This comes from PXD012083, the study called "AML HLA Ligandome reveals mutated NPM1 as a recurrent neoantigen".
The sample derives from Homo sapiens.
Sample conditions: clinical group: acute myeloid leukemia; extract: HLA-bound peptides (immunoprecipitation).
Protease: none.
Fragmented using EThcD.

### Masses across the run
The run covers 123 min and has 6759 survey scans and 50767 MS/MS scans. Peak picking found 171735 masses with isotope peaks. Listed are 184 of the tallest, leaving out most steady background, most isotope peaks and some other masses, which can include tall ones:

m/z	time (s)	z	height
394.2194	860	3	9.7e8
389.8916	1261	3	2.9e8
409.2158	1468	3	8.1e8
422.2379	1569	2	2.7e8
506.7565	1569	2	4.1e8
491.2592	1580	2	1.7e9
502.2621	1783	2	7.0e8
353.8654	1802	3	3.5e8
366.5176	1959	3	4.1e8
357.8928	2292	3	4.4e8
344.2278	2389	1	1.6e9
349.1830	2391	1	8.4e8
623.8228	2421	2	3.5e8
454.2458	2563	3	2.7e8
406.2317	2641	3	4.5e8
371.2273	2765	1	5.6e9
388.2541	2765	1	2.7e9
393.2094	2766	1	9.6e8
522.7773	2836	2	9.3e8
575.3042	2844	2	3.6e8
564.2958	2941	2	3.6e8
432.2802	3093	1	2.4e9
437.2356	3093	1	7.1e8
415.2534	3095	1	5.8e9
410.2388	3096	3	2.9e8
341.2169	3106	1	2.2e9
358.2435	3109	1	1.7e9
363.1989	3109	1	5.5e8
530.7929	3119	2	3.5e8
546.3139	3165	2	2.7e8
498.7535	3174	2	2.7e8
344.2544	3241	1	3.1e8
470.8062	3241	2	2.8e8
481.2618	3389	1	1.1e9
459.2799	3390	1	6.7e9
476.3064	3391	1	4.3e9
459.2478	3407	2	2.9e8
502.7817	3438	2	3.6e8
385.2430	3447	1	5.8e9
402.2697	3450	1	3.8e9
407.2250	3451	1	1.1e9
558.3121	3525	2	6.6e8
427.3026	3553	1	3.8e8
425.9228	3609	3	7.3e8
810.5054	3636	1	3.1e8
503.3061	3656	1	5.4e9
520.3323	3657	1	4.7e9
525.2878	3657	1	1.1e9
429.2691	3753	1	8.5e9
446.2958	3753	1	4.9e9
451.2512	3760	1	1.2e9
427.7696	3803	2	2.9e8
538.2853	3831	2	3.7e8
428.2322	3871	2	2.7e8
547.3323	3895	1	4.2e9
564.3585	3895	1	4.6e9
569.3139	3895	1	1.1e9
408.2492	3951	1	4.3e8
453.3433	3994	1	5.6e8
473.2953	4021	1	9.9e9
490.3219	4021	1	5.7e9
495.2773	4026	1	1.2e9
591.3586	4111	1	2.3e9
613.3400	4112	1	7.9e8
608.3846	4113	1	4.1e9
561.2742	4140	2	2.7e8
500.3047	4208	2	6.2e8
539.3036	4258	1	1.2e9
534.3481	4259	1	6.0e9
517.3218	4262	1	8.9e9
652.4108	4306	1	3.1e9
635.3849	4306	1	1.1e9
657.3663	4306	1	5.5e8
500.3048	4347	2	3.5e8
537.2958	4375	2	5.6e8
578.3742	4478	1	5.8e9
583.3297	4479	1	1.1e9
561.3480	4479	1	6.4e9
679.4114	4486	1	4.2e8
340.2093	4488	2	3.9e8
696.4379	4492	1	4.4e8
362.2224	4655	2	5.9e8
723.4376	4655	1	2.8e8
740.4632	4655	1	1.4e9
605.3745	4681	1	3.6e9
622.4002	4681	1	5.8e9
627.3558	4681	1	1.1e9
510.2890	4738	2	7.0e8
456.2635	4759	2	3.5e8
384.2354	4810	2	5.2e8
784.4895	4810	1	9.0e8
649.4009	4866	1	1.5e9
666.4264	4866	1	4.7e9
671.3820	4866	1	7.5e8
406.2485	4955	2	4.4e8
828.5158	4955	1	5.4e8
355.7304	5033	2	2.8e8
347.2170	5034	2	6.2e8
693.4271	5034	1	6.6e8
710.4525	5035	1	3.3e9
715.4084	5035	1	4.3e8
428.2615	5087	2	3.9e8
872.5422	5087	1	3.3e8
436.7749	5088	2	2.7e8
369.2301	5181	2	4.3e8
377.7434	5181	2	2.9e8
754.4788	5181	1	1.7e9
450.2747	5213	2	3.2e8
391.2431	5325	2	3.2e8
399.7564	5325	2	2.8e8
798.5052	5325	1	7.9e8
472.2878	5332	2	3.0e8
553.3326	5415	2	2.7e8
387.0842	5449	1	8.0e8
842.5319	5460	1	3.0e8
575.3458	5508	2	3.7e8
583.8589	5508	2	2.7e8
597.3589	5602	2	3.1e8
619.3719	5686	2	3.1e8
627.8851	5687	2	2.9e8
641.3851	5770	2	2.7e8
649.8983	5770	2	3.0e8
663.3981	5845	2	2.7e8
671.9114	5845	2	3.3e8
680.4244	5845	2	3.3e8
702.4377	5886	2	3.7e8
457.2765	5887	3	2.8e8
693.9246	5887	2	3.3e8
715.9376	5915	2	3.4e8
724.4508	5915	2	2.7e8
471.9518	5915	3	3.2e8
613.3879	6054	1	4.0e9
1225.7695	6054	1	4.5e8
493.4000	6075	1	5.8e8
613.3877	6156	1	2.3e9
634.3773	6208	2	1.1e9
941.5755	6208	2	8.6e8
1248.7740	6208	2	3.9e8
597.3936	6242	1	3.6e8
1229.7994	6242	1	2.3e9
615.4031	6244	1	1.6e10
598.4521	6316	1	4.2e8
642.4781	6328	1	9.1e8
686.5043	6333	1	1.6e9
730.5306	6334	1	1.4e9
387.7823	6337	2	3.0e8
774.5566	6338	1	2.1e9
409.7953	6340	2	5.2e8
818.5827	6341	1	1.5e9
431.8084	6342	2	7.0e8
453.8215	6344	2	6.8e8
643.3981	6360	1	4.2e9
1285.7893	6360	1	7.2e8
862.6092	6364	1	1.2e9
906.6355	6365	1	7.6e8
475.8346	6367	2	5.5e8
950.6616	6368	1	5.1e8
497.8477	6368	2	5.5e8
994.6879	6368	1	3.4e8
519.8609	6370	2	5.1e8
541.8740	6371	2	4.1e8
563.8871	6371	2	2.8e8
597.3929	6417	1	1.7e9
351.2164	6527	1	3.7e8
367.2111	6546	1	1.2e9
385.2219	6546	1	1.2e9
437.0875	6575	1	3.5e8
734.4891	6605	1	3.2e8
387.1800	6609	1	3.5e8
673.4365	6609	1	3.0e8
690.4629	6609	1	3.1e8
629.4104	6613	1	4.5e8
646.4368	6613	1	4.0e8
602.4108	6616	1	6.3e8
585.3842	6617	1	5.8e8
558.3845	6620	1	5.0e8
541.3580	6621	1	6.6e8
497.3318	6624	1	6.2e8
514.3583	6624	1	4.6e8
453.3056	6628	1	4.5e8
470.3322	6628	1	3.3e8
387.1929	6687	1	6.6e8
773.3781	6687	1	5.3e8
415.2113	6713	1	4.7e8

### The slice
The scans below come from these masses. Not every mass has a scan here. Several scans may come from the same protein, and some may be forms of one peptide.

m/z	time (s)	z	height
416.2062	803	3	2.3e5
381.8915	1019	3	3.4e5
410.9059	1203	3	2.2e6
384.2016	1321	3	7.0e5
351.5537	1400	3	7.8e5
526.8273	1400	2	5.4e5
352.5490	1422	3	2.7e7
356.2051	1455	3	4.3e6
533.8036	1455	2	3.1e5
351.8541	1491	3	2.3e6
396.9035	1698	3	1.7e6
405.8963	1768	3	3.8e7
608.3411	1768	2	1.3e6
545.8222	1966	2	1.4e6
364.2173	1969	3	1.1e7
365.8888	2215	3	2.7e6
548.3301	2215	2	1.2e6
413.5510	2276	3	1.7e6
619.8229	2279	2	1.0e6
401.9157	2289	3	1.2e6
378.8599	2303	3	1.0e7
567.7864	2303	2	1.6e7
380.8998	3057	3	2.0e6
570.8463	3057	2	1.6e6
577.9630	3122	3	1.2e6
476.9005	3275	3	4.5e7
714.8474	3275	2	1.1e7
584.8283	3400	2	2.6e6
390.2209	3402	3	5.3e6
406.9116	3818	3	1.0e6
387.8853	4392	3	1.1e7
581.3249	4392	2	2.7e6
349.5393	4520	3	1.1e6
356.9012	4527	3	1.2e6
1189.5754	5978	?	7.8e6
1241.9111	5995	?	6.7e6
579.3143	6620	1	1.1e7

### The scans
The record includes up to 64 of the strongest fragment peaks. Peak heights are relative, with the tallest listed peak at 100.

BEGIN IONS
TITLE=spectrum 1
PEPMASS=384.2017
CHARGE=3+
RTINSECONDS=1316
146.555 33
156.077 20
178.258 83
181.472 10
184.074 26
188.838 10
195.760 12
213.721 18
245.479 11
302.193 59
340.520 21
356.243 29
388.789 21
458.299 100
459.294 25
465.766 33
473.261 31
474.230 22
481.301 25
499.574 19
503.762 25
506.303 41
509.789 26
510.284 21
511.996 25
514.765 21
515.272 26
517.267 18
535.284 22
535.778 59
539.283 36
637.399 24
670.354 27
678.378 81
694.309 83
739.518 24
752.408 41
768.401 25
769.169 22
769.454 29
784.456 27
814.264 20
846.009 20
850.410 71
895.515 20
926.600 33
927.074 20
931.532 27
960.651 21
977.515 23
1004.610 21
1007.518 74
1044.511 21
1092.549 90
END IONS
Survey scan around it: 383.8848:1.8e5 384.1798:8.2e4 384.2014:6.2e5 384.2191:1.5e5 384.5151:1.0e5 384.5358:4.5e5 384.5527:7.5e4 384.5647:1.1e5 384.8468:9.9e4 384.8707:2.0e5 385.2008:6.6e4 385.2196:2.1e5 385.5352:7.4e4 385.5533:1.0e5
Peak annotations:
  302.193 c2
  458.299 c3
  474.230 z4
  503.762 z8²⁺
  509.789 c8²⁺
  678.378 c5
  694.309 z6
  850.410 z7
  931.532 c7
  1007.518 z8+H
Putative IDs: {"QRRYGRPSM": "firm"}
Source protein: Protein sel-1 homolog 3 (SEL1L3, Q68CR1)

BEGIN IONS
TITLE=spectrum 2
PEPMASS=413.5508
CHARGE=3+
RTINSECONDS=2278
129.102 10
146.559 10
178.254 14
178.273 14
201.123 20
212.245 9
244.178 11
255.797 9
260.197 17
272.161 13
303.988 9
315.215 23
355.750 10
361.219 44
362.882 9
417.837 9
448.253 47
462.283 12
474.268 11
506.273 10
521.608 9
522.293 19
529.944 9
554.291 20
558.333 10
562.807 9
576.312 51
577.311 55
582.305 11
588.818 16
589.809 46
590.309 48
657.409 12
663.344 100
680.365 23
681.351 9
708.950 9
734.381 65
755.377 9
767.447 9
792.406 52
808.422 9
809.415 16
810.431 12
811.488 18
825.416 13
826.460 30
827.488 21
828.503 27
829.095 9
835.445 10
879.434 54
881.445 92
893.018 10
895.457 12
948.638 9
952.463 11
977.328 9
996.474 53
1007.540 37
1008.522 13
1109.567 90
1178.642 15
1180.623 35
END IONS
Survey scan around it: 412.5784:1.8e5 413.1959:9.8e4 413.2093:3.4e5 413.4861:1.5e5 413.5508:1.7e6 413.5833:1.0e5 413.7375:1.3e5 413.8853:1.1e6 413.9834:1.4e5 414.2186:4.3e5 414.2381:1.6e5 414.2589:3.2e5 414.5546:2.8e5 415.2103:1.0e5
Peak annotations:
  129.102 y1-H2O
  244.178 z2
  260.197 y2
  361.219 c3
  448.253 c4
  506.273 z4
  522.293 y4
  554.291 y10-NH3²⁺
  562.807 y10²⁺
  576.312 c5
  577.311 z5
  663.344 c6
  680.365 y6
  734.381 c7
  792.406 z7
  808.422 y7
  879.434 z8
  881.445 c8
  895.457 y8
  996.474 c9
  1007.540 z9
  1109.567 c10
Putative IDs: {"NTKSQSAFDLK": "firm"}
Source protein: Structural maintenance of chromosomes protein 2 (SMC2, O95347)

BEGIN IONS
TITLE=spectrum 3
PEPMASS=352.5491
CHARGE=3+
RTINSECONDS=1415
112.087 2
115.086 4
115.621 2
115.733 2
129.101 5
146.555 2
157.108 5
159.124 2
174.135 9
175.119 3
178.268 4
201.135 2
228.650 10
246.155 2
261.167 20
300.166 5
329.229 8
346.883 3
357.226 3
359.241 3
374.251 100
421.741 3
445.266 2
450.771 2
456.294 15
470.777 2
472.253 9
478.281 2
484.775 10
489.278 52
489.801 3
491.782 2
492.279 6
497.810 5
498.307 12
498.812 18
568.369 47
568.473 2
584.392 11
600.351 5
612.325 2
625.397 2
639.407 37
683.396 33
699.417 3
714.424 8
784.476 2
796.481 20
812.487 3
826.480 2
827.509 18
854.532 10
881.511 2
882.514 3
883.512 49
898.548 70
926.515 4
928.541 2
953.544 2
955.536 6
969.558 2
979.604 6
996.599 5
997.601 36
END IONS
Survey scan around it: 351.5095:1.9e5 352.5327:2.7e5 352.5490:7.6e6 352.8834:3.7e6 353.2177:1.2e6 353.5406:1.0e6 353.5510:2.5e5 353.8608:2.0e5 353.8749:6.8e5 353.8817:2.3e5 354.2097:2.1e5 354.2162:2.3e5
Peak annotations:
  112.087 imm(R-NH3)
  157.108 y1-H2O
  174.135 c1
  175.119 y1
  228.650 y4-NH3²⁺
  246.155 y2
  261.167 c2
  329.229 a3
  357.226 b3
  359.241 z3+H
  374.251 y3
  456.294 y4-NH3
  600.351 c5
  683.396 z6
  699.417 y6
  796.481 z7
  827.509 c7
  881.511 b8
  882.514 y8-NH3
  883.512 z8
  898.548 c8
Putative IDs: {"RSLPEVKAR": "tentative", "RLSPEVKAR": "speculative"}
Two adjacent residues could be the other way round.

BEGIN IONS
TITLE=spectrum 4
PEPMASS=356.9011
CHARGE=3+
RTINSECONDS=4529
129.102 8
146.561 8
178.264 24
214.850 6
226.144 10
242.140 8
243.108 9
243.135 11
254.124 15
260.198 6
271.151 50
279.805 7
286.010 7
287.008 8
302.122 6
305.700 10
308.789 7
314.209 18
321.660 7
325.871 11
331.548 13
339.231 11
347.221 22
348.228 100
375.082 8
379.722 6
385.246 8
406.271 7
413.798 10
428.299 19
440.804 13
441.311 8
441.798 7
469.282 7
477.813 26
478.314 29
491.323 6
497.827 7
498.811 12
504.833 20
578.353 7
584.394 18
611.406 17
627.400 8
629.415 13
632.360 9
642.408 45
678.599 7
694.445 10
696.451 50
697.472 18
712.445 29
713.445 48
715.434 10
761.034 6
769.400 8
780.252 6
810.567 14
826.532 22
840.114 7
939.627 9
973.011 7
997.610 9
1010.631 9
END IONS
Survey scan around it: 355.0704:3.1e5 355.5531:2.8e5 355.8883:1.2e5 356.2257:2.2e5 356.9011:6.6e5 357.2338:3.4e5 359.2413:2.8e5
Peak annotations:
  243.108 b2
  260.198 y2
  413.798 y7²⁺
  428.299 z4
  469.282 b4
  477.813 c8²⁺
  478.314 c8²⁺ isotope
  584.394 z5
  642.408 c5
  697.472 z6
  713.445 c6
  810.567 z7
  826.532 c7
Putative IDs: {"NQLLRALKL": "firm"}
Source protein: Protein zer-1 homolog (ZER1, Q7Z7L7)

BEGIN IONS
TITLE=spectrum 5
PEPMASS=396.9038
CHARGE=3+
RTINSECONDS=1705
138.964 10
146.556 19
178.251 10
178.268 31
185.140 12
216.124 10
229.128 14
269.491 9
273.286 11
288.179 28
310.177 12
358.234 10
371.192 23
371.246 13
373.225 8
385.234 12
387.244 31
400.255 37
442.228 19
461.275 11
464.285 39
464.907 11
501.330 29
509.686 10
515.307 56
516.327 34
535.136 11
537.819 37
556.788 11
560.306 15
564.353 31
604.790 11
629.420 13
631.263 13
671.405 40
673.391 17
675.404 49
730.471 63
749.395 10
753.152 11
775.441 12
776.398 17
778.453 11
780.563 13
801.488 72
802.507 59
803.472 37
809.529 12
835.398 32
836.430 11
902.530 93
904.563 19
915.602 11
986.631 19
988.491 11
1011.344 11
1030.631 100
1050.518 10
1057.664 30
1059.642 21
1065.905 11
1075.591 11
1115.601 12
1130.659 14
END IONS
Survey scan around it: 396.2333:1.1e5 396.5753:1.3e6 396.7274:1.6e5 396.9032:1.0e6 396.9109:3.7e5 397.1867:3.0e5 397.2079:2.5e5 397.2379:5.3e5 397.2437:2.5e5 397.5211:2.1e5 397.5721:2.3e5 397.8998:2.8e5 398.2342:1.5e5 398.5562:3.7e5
Peak annotations:
  288.179 c2
  387.244 c3
  400.255 c6²⁺
  464.285 c7²⁺
  515.307 c4
  537.819 c8²⁺
  671.405 c5
  675.404 z5
  803.472 z6
  902.530 z7
  1059.642 z8+H
Putative IDs: {"NRVQRKQFL": "firm"}
Source protein: Meiosis-specific nuclear structural protein 1 (MNS1, Q8NEH6)

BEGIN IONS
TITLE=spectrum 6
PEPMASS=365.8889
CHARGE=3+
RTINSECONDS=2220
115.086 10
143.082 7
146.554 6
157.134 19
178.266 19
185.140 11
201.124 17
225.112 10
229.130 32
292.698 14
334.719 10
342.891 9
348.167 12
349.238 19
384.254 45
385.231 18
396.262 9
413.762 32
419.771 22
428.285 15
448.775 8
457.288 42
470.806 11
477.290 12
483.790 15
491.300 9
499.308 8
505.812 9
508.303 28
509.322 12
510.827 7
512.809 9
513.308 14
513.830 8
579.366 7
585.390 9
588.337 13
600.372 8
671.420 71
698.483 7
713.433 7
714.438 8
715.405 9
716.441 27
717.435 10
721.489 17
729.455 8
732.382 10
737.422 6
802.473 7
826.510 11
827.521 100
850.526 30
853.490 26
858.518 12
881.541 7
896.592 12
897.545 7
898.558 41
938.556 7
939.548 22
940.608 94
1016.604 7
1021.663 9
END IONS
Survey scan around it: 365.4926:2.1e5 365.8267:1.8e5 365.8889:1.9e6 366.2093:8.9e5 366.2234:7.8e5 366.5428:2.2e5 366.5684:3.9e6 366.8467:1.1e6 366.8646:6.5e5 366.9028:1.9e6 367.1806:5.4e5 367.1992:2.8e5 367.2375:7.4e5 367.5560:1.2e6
Peak annotations:
  115.086 a2
  143.082 b2
  477.290 y8²⁺
  483.790 c9²⁺
  512.809 y9²⁺
  588.337 c6
  716.441 c7
  721.489 z6
  850.526 z7
  853.490 c8
Putative IDs: {"AASEVLKHLK": "good"}
Source protein: Anaphase-promoting complex subunit 5 (ANAPC5, Q9UJX4)

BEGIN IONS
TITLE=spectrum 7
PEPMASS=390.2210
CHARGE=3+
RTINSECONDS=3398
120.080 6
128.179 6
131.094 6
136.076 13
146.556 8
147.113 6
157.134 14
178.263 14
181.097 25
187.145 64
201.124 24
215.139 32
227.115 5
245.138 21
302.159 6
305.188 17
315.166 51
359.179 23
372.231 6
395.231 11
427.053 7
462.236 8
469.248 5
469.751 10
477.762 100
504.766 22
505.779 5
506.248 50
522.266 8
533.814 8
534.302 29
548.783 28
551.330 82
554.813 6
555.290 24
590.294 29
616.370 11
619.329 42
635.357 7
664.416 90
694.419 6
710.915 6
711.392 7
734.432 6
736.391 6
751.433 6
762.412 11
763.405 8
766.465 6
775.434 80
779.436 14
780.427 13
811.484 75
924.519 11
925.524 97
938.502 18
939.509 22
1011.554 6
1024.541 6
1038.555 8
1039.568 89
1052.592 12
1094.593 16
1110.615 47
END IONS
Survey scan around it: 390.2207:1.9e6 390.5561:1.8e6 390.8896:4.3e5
Peak annotations:
  120.080 imm(F)
  131.094 z1
  136.076 imm(Y)
  147.113 y1
  187.145 a2
  215.139 b2
  245.138 z2
  359.179 z3
  395.231 c3
  469.248 y7-NH3²⁺
  469.751 z7²⁺
  477.762 y7²⁺
  506.248 z4
  522.266 y4
  534.302 b4
  551.330 c4
  619.329 z5
  635.357 y5
  664.416 c5
  775.434 z6
  811.484 c6
  924.519 c7-H
  925.524 c7
  938.502 z7
  939.509 z7+H
  1038.555 c8-H
  1039.568 c8
  1052.592 z8+H
Putative IDs: {"TLYRIFNNK": "firm"}
Source protein: Exosome complex component RRP42 (EXOSC7, Q15024)

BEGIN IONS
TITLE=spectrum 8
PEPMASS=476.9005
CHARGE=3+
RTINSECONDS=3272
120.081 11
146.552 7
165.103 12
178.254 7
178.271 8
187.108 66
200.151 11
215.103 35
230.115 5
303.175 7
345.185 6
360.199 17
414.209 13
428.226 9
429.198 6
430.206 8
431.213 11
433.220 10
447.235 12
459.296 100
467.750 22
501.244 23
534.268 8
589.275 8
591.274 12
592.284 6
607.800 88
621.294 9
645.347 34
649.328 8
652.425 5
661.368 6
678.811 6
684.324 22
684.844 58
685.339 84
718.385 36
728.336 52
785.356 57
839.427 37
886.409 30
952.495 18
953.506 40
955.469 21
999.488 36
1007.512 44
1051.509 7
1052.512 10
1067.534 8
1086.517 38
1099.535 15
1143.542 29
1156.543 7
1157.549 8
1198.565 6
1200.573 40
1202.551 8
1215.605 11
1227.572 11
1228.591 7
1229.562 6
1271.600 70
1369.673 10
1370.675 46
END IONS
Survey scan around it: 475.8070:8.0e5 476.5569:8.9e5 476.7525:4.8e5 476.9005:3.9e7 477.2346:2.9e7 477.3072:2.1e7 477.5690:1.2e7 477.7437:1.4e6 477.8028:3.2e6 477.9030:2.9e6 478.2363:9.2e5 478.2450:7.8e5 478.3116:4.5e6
Peak annotations:
  120.081 imm(F)
  187.108 a2
  215.103 b2
  303.175 y3
  360.199 y4
  428.226 y9²⁺
  430.206 y5-NH3
  431.213 z5
  447.235 y5
  467.750 y10-H2O²⁺
  534.268 y11²⁺
  591.274 c5
  592.284 b12²⁺
  607.800 y12²⁺
  645.347 z7
  649.328 z13²⁺
  661.368 y7
  718.385 y8
  728.336 c6
  785.356 c7
  839.427 z9
  886.409 c8
  952.495 y10
  999.488 c9
  1051.509 z11
  1052.512 z11+H
  1067.534 y11
  1086.517 c10
  1143.542 c11
  1198.565 z12
  1200.573 c12
  1271.600 c13
Putative IDs: {"DVFDPHGTLSGGAR": "firm"}
Source protein: Structural maintenance of chromosomes protein 2 (SMC2, O95347)

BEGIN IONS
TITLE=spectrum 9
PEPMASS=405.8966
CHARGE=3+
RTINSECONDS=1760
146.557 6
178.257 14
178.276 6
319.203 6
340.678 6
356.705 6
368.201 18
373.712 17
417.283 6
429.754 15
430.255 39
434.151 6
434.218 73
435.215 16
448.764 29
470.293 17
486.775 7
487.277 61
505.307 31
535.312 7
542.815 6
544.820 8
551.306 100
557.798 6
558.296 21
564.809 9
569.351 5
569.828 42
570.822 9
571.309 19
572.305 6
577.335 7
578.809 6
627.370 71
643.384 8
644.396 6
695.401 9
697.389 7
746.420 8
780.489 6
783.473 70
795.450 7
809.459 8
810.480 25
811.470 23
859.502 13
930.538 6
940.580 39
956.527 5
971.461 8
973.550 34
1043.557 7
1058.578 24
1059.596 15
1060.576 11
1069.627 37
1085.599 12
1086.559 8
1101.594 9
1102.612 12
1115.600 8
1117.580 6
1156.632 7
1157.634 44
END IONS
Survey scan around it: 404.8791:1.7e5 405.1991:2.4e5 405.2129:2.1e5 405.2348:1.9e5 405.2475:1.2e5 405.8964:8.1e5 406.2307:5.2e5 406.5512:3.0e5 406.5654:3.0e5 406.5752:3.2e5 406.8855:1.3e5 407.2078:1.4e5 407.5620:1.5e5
Peak annotations:
  319.203 y7³⁺
  373.712 c5²⁺
  430.255 c6²⁺
  434.218 c3
  470.293 z7²⁺
  487.277 c7²⁺
  542.815 y8²⁺
  551.306 c8²⁺
  627.370 z5
  643.384 y5
  746.420 c5
  783.473 z6
  859.502 c6
  940.580 z7+H
  956.527 b7
  973.550 c7
  1069.627 z8+H
  1101.594 c8
Putative IDs: {"MERRRLNQL": "firm"}
Source protein: Anaphase-promoting complex subunit 5 (ANAPC5, Q9UJX4)

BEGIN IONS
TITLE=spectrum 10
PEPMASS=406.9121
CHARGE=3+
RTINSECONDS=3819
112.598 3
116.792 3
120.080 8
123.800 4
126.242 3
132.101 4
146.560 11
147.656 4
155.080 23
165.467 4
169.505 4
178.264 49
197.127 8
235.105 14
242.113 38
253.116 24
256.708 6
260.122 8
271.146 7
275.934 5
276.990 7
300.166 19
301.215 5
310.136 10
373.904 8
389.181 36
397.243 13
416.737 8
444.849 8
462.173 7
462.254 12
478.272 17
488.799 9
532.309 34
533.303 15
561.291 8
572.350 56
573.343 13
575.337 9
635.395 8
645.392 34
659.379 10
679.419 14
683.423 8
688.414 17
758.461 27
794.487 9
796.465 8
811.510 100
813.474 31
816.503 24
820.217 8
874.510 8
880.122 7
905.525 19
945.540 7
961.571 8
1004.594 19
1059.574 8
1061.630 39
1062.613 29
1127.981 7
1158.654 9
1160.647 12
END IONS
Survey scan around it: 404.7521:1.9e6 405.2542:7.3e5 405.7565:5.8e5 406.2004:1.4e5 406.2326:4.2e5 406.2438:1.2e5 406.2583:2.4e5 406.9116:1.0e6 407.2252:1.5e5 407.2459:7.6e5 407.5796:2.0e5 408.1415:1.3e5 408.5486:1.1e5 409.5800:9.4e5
Peak annotations:
  120.080 imm(F)
  462.254 z4
  478.272 y4
  488.799 y9²⁺
  532.309 c5
  575.337 z5
  645.392 c6
  688.414 z6
  758.461 c7
  816.503 z7
  905.525 c8
  961.571 z9+H
  1004.594 c9
  1061.630 c10
Putative IDs: {"EISGKIIFVGR": "good"}
Source protein: Polyadenylate-binding protein 4 (PABPC4, Q13310)

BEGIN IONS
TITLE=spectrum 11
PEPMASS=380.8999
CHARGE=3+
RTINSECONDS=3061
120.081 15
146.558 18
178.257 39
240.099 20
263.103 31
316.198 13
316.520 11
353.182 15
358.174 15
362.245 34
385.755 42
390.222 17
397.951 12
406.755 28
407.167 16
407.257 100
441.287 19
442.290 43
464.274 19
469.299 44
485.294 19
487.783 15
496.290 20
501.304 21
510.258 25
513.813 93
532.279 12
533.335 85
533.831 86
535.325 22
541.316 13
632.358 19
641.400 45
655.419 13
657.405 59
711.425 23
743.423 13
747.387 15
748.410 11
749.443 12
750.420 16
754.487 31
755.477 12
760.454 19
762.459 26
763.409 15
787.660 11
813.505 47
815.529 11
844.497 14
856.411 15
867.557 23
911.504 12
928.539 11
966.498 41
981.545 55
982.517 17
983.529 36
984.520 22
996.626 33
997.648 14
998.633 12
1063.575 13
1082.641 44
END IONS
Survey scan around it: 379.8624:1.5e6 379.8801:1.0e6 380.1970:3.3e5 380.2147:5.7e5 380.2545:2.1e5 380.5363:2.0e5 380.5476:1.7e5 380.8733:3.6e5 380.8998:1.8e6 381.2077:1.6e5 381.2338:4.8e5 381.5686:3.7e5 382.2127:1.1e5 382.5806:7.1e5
Peak annotations:
  240.099 b2-H2O
  353.182 b3-H2O
  385.755 y6²⁺
  407.257 c6²⁺
  442.290 y7²⁺
  464.274 c7²⁺
  485.294 z4
  496.290 b8-H2O²⁺
  501.304 y4
  513.813 c8²⁺
  641.400 z5
  657.405 y5
  754.487 z6
  813.505 c6
  867.557 z7
  996.626 z8+H
Putative IDs: {"EQILRRNVL": "firm"}
Source protein: Interleukin-4 receptor subunit alpha (IL4R, P24394)

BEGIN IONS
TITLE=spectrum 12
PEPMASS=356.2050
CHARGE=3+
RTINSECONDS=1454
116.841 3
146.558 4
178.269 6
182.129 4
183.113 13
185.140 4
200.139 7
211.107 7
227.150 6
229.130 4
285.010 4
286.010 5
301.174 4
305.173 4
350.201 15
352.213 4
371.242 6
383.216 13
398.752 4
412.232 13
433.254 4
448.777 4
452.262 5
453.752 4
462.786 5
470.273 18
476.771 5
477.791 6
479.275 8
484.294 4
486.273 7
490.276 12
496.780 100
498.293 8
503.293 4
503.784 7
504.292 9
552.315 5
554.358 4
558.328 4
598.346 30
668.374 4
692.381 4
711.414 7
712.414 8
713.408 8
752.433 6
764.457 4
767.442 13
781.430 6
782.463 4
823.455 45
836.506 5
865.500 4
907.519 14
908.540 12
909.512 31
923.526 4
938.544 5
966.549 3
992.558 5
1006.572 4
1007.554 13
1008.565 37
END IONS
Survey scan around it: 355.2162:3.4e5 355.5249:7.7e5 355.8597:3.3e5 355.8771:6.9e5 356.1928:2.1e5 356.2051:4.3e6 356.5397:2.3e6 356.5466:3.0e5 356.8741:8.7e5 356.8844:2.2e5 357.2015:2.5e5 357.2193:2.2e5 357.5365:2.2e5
Peak annotations:
  200.139 a2
  211.107 b2-NH3
  350.201 p-H2O³⁺
  371.242 y3
  412.232 z7²⁺
  470.273 c4
  486.273 y4
  598.346 z5
  711.414 y6
  823.455 z7
  909.512 c8
  938.544 y8
Putative IDs: {"QVQPKDVPR": "firm"}
Source protein: 5'-3' exonuclease PLD4 (PLD4, Q96BZ4)

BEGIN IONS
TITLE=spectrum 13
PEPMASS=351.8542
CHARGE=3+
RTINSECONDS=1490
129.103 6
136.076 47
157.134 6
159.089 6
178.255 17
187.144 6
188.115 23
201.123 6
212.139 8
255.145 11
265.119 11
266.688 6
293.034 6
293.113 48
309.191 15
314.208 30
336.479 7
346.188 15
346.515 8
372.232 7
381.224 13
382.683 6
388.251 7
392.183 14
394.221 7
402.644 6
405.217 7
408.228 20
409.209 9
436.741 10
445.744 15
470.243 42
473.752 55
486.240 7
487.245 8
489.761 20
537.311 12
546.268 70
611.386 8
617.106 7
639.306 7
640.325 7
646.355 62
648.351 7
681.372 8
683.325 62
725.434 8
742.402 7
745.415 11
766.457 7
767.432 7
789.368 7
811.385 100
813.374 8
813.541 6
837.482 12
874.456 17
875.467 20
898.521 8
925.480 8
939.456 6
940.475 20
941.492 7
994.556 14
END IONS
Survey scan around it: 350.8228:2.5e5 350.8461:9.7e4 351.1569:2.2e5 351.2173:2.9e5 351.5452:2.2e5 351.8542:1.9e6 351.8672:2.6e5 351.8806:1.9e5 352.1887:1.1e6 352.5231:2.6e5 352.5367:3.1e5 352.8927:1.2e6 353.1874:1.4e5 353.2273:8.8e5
Peak annotations:
  136.076 imm(Y)
  265.119 b4²⁺
  293.113 b2
  372.232 z3
  381.224 y6²⁺
  388.251 y3
  392.183 b3
  394.221 int(HQK)
  409.209 c3
  436.741 y7-H2O²⁺
  445.744 y7²⁺
  470.243 c7²⁺
  546.268 c4
  646.355 z5
  683.325 c5
  745.415 z6
  811.385 c6
  874.456 z7
  875.467 z7+H
Putative IDs: {"YEVHHQKL": "firm"}
Source protein: Amyloid-beta precursor protein (APP, P05067)

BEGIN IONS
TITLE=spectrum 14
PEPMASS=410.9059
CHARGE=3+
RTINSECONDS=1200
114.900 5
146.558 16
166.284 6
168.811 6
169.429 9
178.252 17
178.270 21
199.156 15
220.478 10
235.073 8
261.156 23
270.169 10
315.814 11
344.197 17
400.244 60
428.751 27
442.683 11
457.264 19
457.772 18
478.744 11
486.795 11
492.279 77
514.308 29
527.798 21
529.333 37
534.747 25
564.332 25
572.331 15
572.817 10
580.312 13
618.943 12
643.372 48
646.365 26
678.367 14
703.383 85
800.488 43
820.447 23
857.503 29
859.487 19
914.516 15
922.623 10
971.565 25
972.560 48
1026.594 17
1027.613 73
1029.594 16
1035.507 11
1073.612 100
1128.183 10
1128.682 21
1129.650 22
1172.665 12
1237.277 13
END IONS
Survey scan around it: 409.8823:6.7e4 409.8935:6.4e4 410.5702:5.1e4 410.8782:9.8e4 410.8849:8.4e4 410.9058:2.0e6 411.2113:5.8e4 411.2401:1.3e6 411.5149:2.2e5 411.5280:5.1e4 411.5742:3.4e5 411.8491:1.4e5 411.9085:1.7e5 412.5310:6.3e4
Peak annotations:
  261.156 z2+H
  400.244 z7²⁺
  428.751 z8²⁺
  457.264 z9²⁺
  486.795 c10²⁺
  529.333 z4
  564.332 z11²⁺
  572.331 y11²⁺
  643.372 z6
  646.365 c7
  703.383 c8
  800.488 z7+H
  857.503 z8+H
  859.487 c9
  971.565 c10-H
  972.560 c10
  1026.594 z10
  1027.613 z10+H
  1073.612 c11
Putative IDs: {"STLGGRGGRITR": "firm"}
Source protein: Zinc finger protein 429 (ZNF429, Q86V71)

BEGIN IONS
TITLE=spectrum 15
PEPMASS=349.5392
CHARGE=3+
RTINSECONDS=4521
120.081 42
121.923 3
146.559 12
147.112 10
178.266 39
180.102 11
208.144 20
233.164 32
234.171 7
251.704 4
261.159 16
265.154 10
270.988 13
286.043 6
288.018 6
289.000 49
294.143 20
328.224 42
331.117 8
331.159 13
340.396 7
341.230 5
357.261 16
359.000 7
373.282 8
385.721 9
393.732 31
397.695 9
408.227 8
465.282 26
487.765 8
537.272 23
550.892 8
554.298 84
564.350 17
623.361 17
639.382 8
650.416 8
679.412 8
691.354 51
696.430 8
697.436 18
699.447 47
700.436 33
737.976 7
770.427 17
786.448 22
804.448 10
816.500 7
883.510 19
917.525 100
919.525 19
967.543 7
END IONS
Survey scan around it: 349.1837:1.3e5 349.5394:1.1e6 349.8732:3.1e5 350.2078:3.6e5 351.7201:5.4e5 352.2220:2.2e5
Peak annotations:
  120.081 imm(F)
  147.112 y1
  233.164 a2
  261.159 b2
  357.261 z3
  373.282 y3
  385.721 z6²⁺
  393.732 y6²⁺
  408.227 b3
  537.272 b4
  554.298 c4
  623.361 z5
  639.382 y5
  691.354 c5
  770.427 z6
  786.448 y6
  804.448 c6
  883.510 z7
  917.525 c7
Putative IDs: {"FIFEHIIK": "firm"}
Source protein: Syntenin-1 (SDCBP, O00560)

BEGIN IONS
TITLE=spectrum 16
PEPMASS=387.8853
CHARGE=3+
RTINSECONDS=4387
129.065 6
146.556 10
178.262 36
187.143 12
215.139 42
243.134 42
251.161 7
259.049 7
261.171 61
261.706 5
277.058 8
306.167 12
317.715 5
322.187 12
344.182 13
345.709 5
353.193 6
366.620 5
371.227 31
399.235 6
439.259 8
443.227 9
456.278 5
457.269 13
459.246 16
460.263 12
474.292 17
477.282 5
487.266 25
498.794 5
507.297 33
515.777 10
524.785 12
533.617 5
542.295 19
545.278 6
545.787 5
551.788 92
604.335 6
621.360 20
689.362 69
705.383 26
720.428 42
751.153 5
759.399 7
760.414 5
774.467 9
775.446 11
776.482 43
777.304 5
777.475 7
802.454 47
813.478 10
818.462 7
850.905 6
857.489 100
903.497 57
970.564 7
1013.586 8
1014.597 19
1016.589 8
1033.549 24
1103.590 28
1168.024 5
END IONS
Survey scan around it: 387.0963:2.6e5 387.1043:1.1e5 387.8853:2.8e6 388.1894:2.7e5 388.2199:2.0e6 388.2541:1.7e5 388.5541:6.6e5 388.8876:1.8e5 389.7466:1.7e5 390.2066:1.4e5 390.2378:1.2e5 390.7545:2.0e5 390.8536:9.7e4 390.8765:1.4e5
Peak annotations:
  215.139 a2
  243.134 b2
  306.167 z2
  322.187 y2
  344.182 b3
  353.193 y5²⁺
  439.259 b4-H2O
  443.227 z3
  457.269 b4
  459.246 y3
  460.263 y7²⁺
  474.292 c4
  507.297 c8²⁺
  515.777 y8-H2O²⁺
  524.785 y8²⁺
  542.295 z4
  604.335 b5
  621.360 c5
  689.362 z5
  705.383 y5
  720.428 c6
  802.454 z6
  818.462 y6
  857.489 c7
  903.497 z7
  1013.586 c8
  1033.549 z8+H
Putative IDs: {"LETLFVHRF": "firm"}
Source protein: Very-long-chain enoyl-CoA reductase (TECR, Q9NZ01)

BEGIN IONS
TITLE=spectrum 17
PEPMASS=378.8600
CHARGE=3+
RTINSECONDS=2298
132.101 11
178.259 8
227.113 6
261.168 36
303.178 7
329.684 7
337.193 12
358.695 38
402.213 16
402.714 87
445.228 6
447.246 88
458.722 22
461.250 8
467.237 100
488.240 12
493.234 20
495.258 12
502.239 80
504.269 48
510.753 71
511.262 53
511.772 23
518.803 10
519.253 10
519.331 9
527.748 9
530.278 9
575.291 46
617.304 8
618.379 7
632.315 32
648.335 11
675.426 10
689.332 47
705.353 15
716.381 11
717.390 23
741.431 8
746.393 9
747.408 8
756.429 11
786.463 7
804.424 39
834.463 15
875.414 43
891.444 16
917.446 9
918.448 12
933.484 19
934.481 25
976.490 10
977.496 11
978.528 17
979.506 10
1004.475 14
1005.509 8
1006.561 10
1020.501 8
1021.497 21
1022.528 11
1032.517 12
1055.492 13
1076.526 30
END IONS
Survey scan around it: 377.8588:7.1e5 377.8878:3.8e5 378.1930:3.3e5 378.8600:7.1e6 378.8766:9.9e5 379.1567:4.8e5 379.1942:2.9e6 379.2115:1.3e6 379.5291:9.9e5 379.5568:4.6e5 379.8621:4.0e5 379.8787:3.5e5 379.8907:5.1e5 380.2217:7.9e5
Peak annotations:
  132.101 y1
  227.113 b2-NH3
  261.168 c2
  402.714 c7²⁺
  447.246 c3
  458.722 b8²⁺
  467.237 c8²⁺
  493.234 b9-H2O²⁺
  502.239 b9²⁺
  504.269 c4
  510.753 c9²⁺
  575.291 z5
  632.315 z6
  648.335 y6
  689.332 z7
  705.353 y7
  716.381 c6-H
  717.390 c6
  804.424 c7
  875.414 z8
  891.444 y8
  1020.501 c9
  1032.517 z9+H
Putative IDs: {"SRWGGRSESI": "firm"}
Source protein: Unconventional myosin-If (MYO1F, O00160)

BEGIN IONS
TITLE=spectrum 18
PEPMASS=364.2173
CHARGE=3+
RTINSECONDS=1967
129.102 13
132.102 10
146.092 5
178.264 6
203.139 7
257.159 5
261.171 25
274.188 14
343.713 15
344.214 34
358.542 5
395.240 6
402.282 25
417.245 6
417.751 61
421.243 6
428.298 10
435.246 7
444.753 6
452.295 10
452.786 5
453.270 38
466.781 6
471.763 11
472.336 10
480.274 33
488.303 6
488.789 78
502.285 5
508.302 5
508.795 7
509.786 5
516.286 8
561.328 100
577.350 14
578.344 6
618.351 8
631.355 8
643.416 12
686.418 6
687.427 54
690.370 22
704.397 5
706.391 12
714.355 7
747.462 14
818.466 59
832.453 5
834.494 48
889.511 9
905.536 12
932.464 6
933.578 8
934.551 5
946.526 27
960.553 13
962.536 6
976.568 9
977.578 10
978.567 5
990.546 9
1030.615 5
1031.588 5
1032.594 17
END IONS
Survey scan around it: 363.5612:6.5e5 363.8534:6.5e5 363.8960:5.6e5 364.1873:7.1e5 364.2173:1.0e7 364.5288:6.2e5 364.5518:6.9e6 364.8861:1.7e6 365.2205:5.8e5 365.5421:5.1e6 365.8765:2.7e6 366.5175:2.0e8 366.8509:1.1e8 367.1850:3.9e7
Peak annotations:
  132.102 y1
  203.139 y2
  257.159 b2
  274.188 c2
  344.214 c5²⁺
  358.542 p-NH3³⁺
  402.282 c3
  417.751 y7²⁺
  421.243 y4
  444.753 b7²⁺
  453.270 c7²⁺
  471.763 b8-NH3²⁺
  480.274 b8²⁺
  488.789 c8²⁺
  561.328 z5
  577.350 y5
  686.418 c5-H
  687.427 c5
  690.370 z6
  706.391 y6
  818.466 z7
  834.494 y7
  905.536 c7
  946.526 z8
  962.536 y8
  976.568 c8
  977.578 c8 isotope
Putative IDs: {"KQKERFAAL": "firm"}
Source protein: Probable ATP-dependent RNA helicase DDX49 (DDX49, Q9Y6V7)

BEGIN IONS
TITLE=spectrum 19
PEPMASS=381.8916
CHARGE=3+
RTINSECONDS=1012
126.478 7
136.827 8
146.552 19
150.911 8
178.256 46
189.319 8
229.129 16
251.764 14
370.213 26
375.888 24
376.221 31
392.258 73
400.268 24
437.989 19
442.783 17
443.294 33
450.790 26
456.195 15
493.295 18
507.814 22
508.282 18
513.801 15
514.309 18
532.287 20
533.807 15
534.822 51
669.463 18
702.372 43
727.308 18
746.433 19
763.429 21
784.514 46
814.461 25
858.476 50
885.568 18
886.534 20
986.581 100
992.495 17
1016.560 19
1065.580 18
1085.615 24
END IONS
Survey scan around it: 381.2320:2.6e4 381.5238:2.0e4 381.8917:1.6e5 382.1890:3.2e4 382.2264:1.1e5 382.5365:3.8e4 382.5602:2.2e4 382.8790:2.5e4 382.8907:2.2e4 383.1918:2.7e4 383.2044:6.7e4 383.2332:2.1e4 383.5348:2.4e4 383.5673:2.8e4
Peak annotations:
  375.888 p-H2O³⁺
  376.221 p-NH3³⁺
  392.258 z6²⁺
  400.268 y6²⁺
  442.783 z7²⁺
  443.294 z3
  450.790 y7²⁺
  507.814 y8²⁺
  669.463 z5
  702.372 c6
  784.514 z6+H
  858.476 c7
  885.568 z7+H
  986.581 c8
Putative IDs: {"ENTNIIRKR": "firm"}
Source protein: Zinc finger protein 189 (ZNF189, O75820)

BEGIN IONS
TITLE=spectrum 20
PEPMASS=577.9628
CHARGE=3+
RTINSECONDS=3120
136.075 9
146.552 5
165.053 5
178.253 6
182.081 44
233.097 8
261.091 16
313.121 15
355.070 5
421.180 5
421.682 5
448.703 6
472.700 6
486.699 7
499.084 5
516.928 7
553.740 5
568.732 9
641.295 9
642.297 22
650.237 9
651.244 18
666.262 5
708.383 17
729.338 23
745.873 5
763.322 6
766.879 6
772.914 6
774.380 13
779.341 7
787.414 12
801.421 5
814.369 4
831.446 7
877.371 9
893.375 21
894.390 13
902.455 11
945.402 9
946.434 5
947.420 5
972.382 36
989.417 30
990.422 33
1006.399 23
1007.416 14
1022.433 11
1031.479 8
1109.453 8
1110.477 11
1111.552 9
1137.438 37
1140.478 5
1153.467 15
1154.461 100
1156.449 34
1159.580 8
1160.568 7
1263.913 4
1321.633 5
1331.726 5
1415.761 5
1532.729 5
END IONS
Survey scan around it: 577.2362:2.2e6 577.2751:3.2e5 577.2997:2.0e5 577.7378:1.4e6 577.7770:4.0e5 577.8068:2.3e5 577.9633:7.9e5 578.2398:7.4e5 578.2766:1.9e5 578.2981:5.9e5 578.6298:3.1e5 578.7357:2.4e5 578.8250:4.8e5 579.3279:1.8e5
Peak annotations:
  708.383 c14²⁺
  745.873 y13²⁺
  772.914 c15²⁺
  774.380 y14²⁺
  787.414 c9
  831.446 z6
  902.455 c10
  1031.479 c11
  1159.580 c12
  1415.761 c14
Putative IDs: {"ALGPGGVSMDEKKKEW": "good"}
Source protein: Surfeit locus protein 4 (SURF4, O15260)

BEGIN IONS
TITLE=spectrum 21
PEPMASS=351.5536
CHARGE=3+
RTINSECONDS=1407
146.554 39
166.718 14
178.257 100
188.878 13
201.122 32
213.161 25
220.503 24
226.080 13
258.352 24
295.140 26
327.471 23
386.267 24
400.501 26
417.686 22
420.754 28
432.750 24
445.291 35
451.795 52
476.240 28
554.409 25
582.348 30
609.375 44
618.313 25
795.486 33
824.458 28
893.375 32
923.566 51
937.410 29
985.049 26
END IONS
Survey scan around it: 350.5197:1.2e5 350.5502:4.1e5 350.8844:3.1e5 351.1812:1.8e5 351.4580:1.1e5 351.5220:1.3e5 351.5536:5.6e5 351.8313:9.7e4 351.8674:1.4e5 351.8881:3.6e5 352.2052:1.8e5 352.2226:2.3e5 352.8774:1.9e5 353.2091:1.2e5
Peak annotations:
  213.161 b2
  420.754 y7²⁺
  445.291 z4
  582.348 z5
  609.375 c5
  795.486 c7
  923.566 c8
Putative IDs: {"VLLEHSVKK": "firm"}
Source protein: Anaphase-promoting complex subunit 5 (ANAPC5, Q9UJX4)

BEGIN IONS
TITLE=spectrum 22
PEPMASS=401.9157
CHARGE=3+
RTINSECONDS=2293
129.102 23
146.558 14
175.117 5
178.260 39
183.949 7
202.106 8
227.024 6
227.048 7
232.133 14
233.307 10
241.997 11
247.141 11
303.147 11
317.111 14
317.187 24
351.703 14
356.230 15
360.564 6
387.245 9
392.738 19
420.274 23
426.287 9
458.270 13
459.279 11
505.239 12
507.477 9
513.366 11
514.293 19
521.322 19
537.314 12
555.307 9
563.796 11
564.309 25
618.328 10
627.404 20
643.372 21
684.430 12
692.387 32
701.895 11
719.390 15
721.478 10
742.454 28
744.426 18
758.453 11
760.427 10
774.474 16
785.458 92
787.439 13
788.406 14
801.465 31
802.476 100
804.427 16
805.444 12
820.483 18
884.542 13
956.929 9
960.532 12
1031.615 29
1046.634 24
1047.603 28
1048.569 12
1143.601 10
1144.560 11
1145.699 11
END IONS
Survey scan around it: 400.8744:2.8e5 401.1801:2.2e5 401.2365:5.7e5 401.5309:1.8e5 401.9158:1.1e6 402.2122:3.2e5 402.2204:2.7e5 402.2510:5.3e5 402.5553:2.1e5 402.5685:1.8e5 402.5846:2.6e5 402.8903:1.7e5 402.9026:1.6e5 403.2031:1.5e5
Peak annotations:
  175.117 y1
  356.230 int(NKI)
  392.738 y7-NH3²⁺
  420.274 c3
  513.366 z4
  521.322 c4
  627.404 z5
  684.430 z6
  692.387 c6
  820.483 c7
  884.542 z8
  1031.615 z9
  1046.634 c9
Putative IDs: {"RFVTGNKILR": "firm"}
Source protein: Small ribosomal subunit protein uS15 (RPS13, P62277)

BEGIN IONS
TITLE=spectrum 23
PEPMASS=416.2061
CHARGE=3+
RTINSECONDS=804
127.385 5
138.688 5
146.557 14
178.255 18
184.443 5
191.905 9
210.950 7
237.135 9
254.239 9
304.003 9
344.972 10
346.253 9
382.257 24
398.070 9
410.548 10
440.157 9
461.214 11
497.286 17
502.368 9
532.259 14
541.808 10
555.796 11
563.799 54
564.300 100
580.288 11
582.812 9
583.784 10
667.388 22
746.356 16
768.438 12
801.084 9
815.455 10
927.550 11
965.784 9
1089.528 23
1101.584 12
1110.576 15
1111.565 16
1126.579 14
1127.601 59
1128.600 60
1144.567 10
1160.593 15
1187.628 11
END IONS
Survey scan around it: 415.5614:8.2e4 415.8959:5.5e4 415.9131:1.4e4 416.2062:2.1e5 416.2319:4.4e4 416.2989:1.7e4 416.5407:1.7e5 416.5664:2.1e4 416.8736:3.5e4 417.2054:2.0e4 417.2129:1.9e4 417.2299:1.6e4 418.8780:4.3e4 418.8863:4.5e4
Peak annotations: nothing assigned
Putative IDs: unknown

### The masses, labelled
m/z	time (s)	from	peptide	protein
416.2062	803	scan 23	no label	-
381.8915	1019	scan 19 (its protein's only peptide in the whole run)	ENTNIIRKR	ZNF189 (rests on one peptide)
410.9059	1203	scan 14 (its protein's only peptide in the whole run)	STLGGRGGRITR	ZNF429 (rests on one peptide)
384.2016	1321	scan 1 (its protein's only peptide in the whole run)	QRRYGRPSM	SEL1L3 (rests on one peptide)
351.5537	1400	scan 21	VLLEHSVKK	ANAPC5
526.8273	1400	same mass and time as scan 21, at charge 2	VLLEHSVKK	ANAPC5
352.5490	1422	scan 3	RSLPEVKAR (only a guess)	-
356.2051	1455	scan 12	QVQPKDVPR	PLD4
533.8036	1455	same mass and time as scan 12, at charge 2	QVQPKDVPR	PLD4
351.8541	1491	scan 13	YEVHHQKL	APP
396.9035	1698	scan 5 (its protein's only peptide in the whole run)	NRVQRKQFL	MNS1 (rests on one peptide)
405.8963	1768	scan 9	MERRRLNQL	ANAPC5
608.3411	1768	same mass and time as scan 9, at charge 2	MERRRLNQL	ANAPC5
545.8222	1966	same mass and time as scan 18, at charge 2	KQKERFAAL	DDX49
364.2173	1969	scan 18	KQKERFAAL	DDX49
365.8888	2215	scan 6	AASEVLKHLK	ANAPC5
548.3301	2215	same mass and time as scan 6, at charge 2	AASEVLKHLK	ANAPC5
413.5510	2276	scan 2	NTKSQSAFDLK	SMC2
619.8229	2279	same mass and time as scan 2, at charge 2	NTKSQSAFDLK	SMC2
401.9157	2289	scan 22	RFVTGNKILR	RPS13
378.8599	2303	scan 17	SRWGGRSESI	MYO1F
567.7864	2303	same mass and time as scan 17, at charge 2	SRWGGRSESI	MYO1F
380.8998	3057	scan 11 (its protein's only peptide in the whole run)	EQILRRNVL	IL4R (rests on one peptide)
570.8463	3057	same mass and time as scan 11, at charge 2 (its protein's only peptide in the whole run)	EQILRRNVL	IL4R (rests on one peptide)
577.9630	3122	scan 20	ALGPGGVSMDEKKKEW	SURF4
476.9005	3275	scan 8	DVFDPHGTLSGGAR	SMC2
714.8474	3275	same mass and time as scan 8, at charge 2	DVFDPHGTLSGGAR	SMC2
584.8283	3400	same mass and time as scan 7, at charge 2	TLYRIFNNK	EXOSC7
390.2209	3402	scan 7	TLYRIFNNK	EXOSC7
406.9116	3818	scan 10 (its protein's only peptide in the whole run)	EISGKIIFVGR	PABPC4 (rests on one peptide)
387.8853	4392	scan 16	LETLFVHRF	TECR
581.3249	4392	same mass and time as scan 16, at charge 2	LETLFVHRF	TECR
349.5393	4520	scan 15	FIFEHIIK	SDCBP
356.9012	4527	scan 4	NQLLRALKL	ZER1
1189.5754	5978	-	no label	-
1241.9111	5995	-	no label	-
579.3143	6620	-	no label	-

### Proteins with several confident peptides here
- Scans 2 and 8: 2 peptides of Structural maintenance of chromosomes protein 2 (SMC2, O95347). These scans cover residues 310-320 and 655-668 of its 1197 residues.
- Scans 6, 9 and 21: 3 peptides of Anaphase-promoting complex subunit 5 (ANAPC5, Q9UJX4). These scans cover residues 55-63, 359-367 and 485-494 of its 755 residues.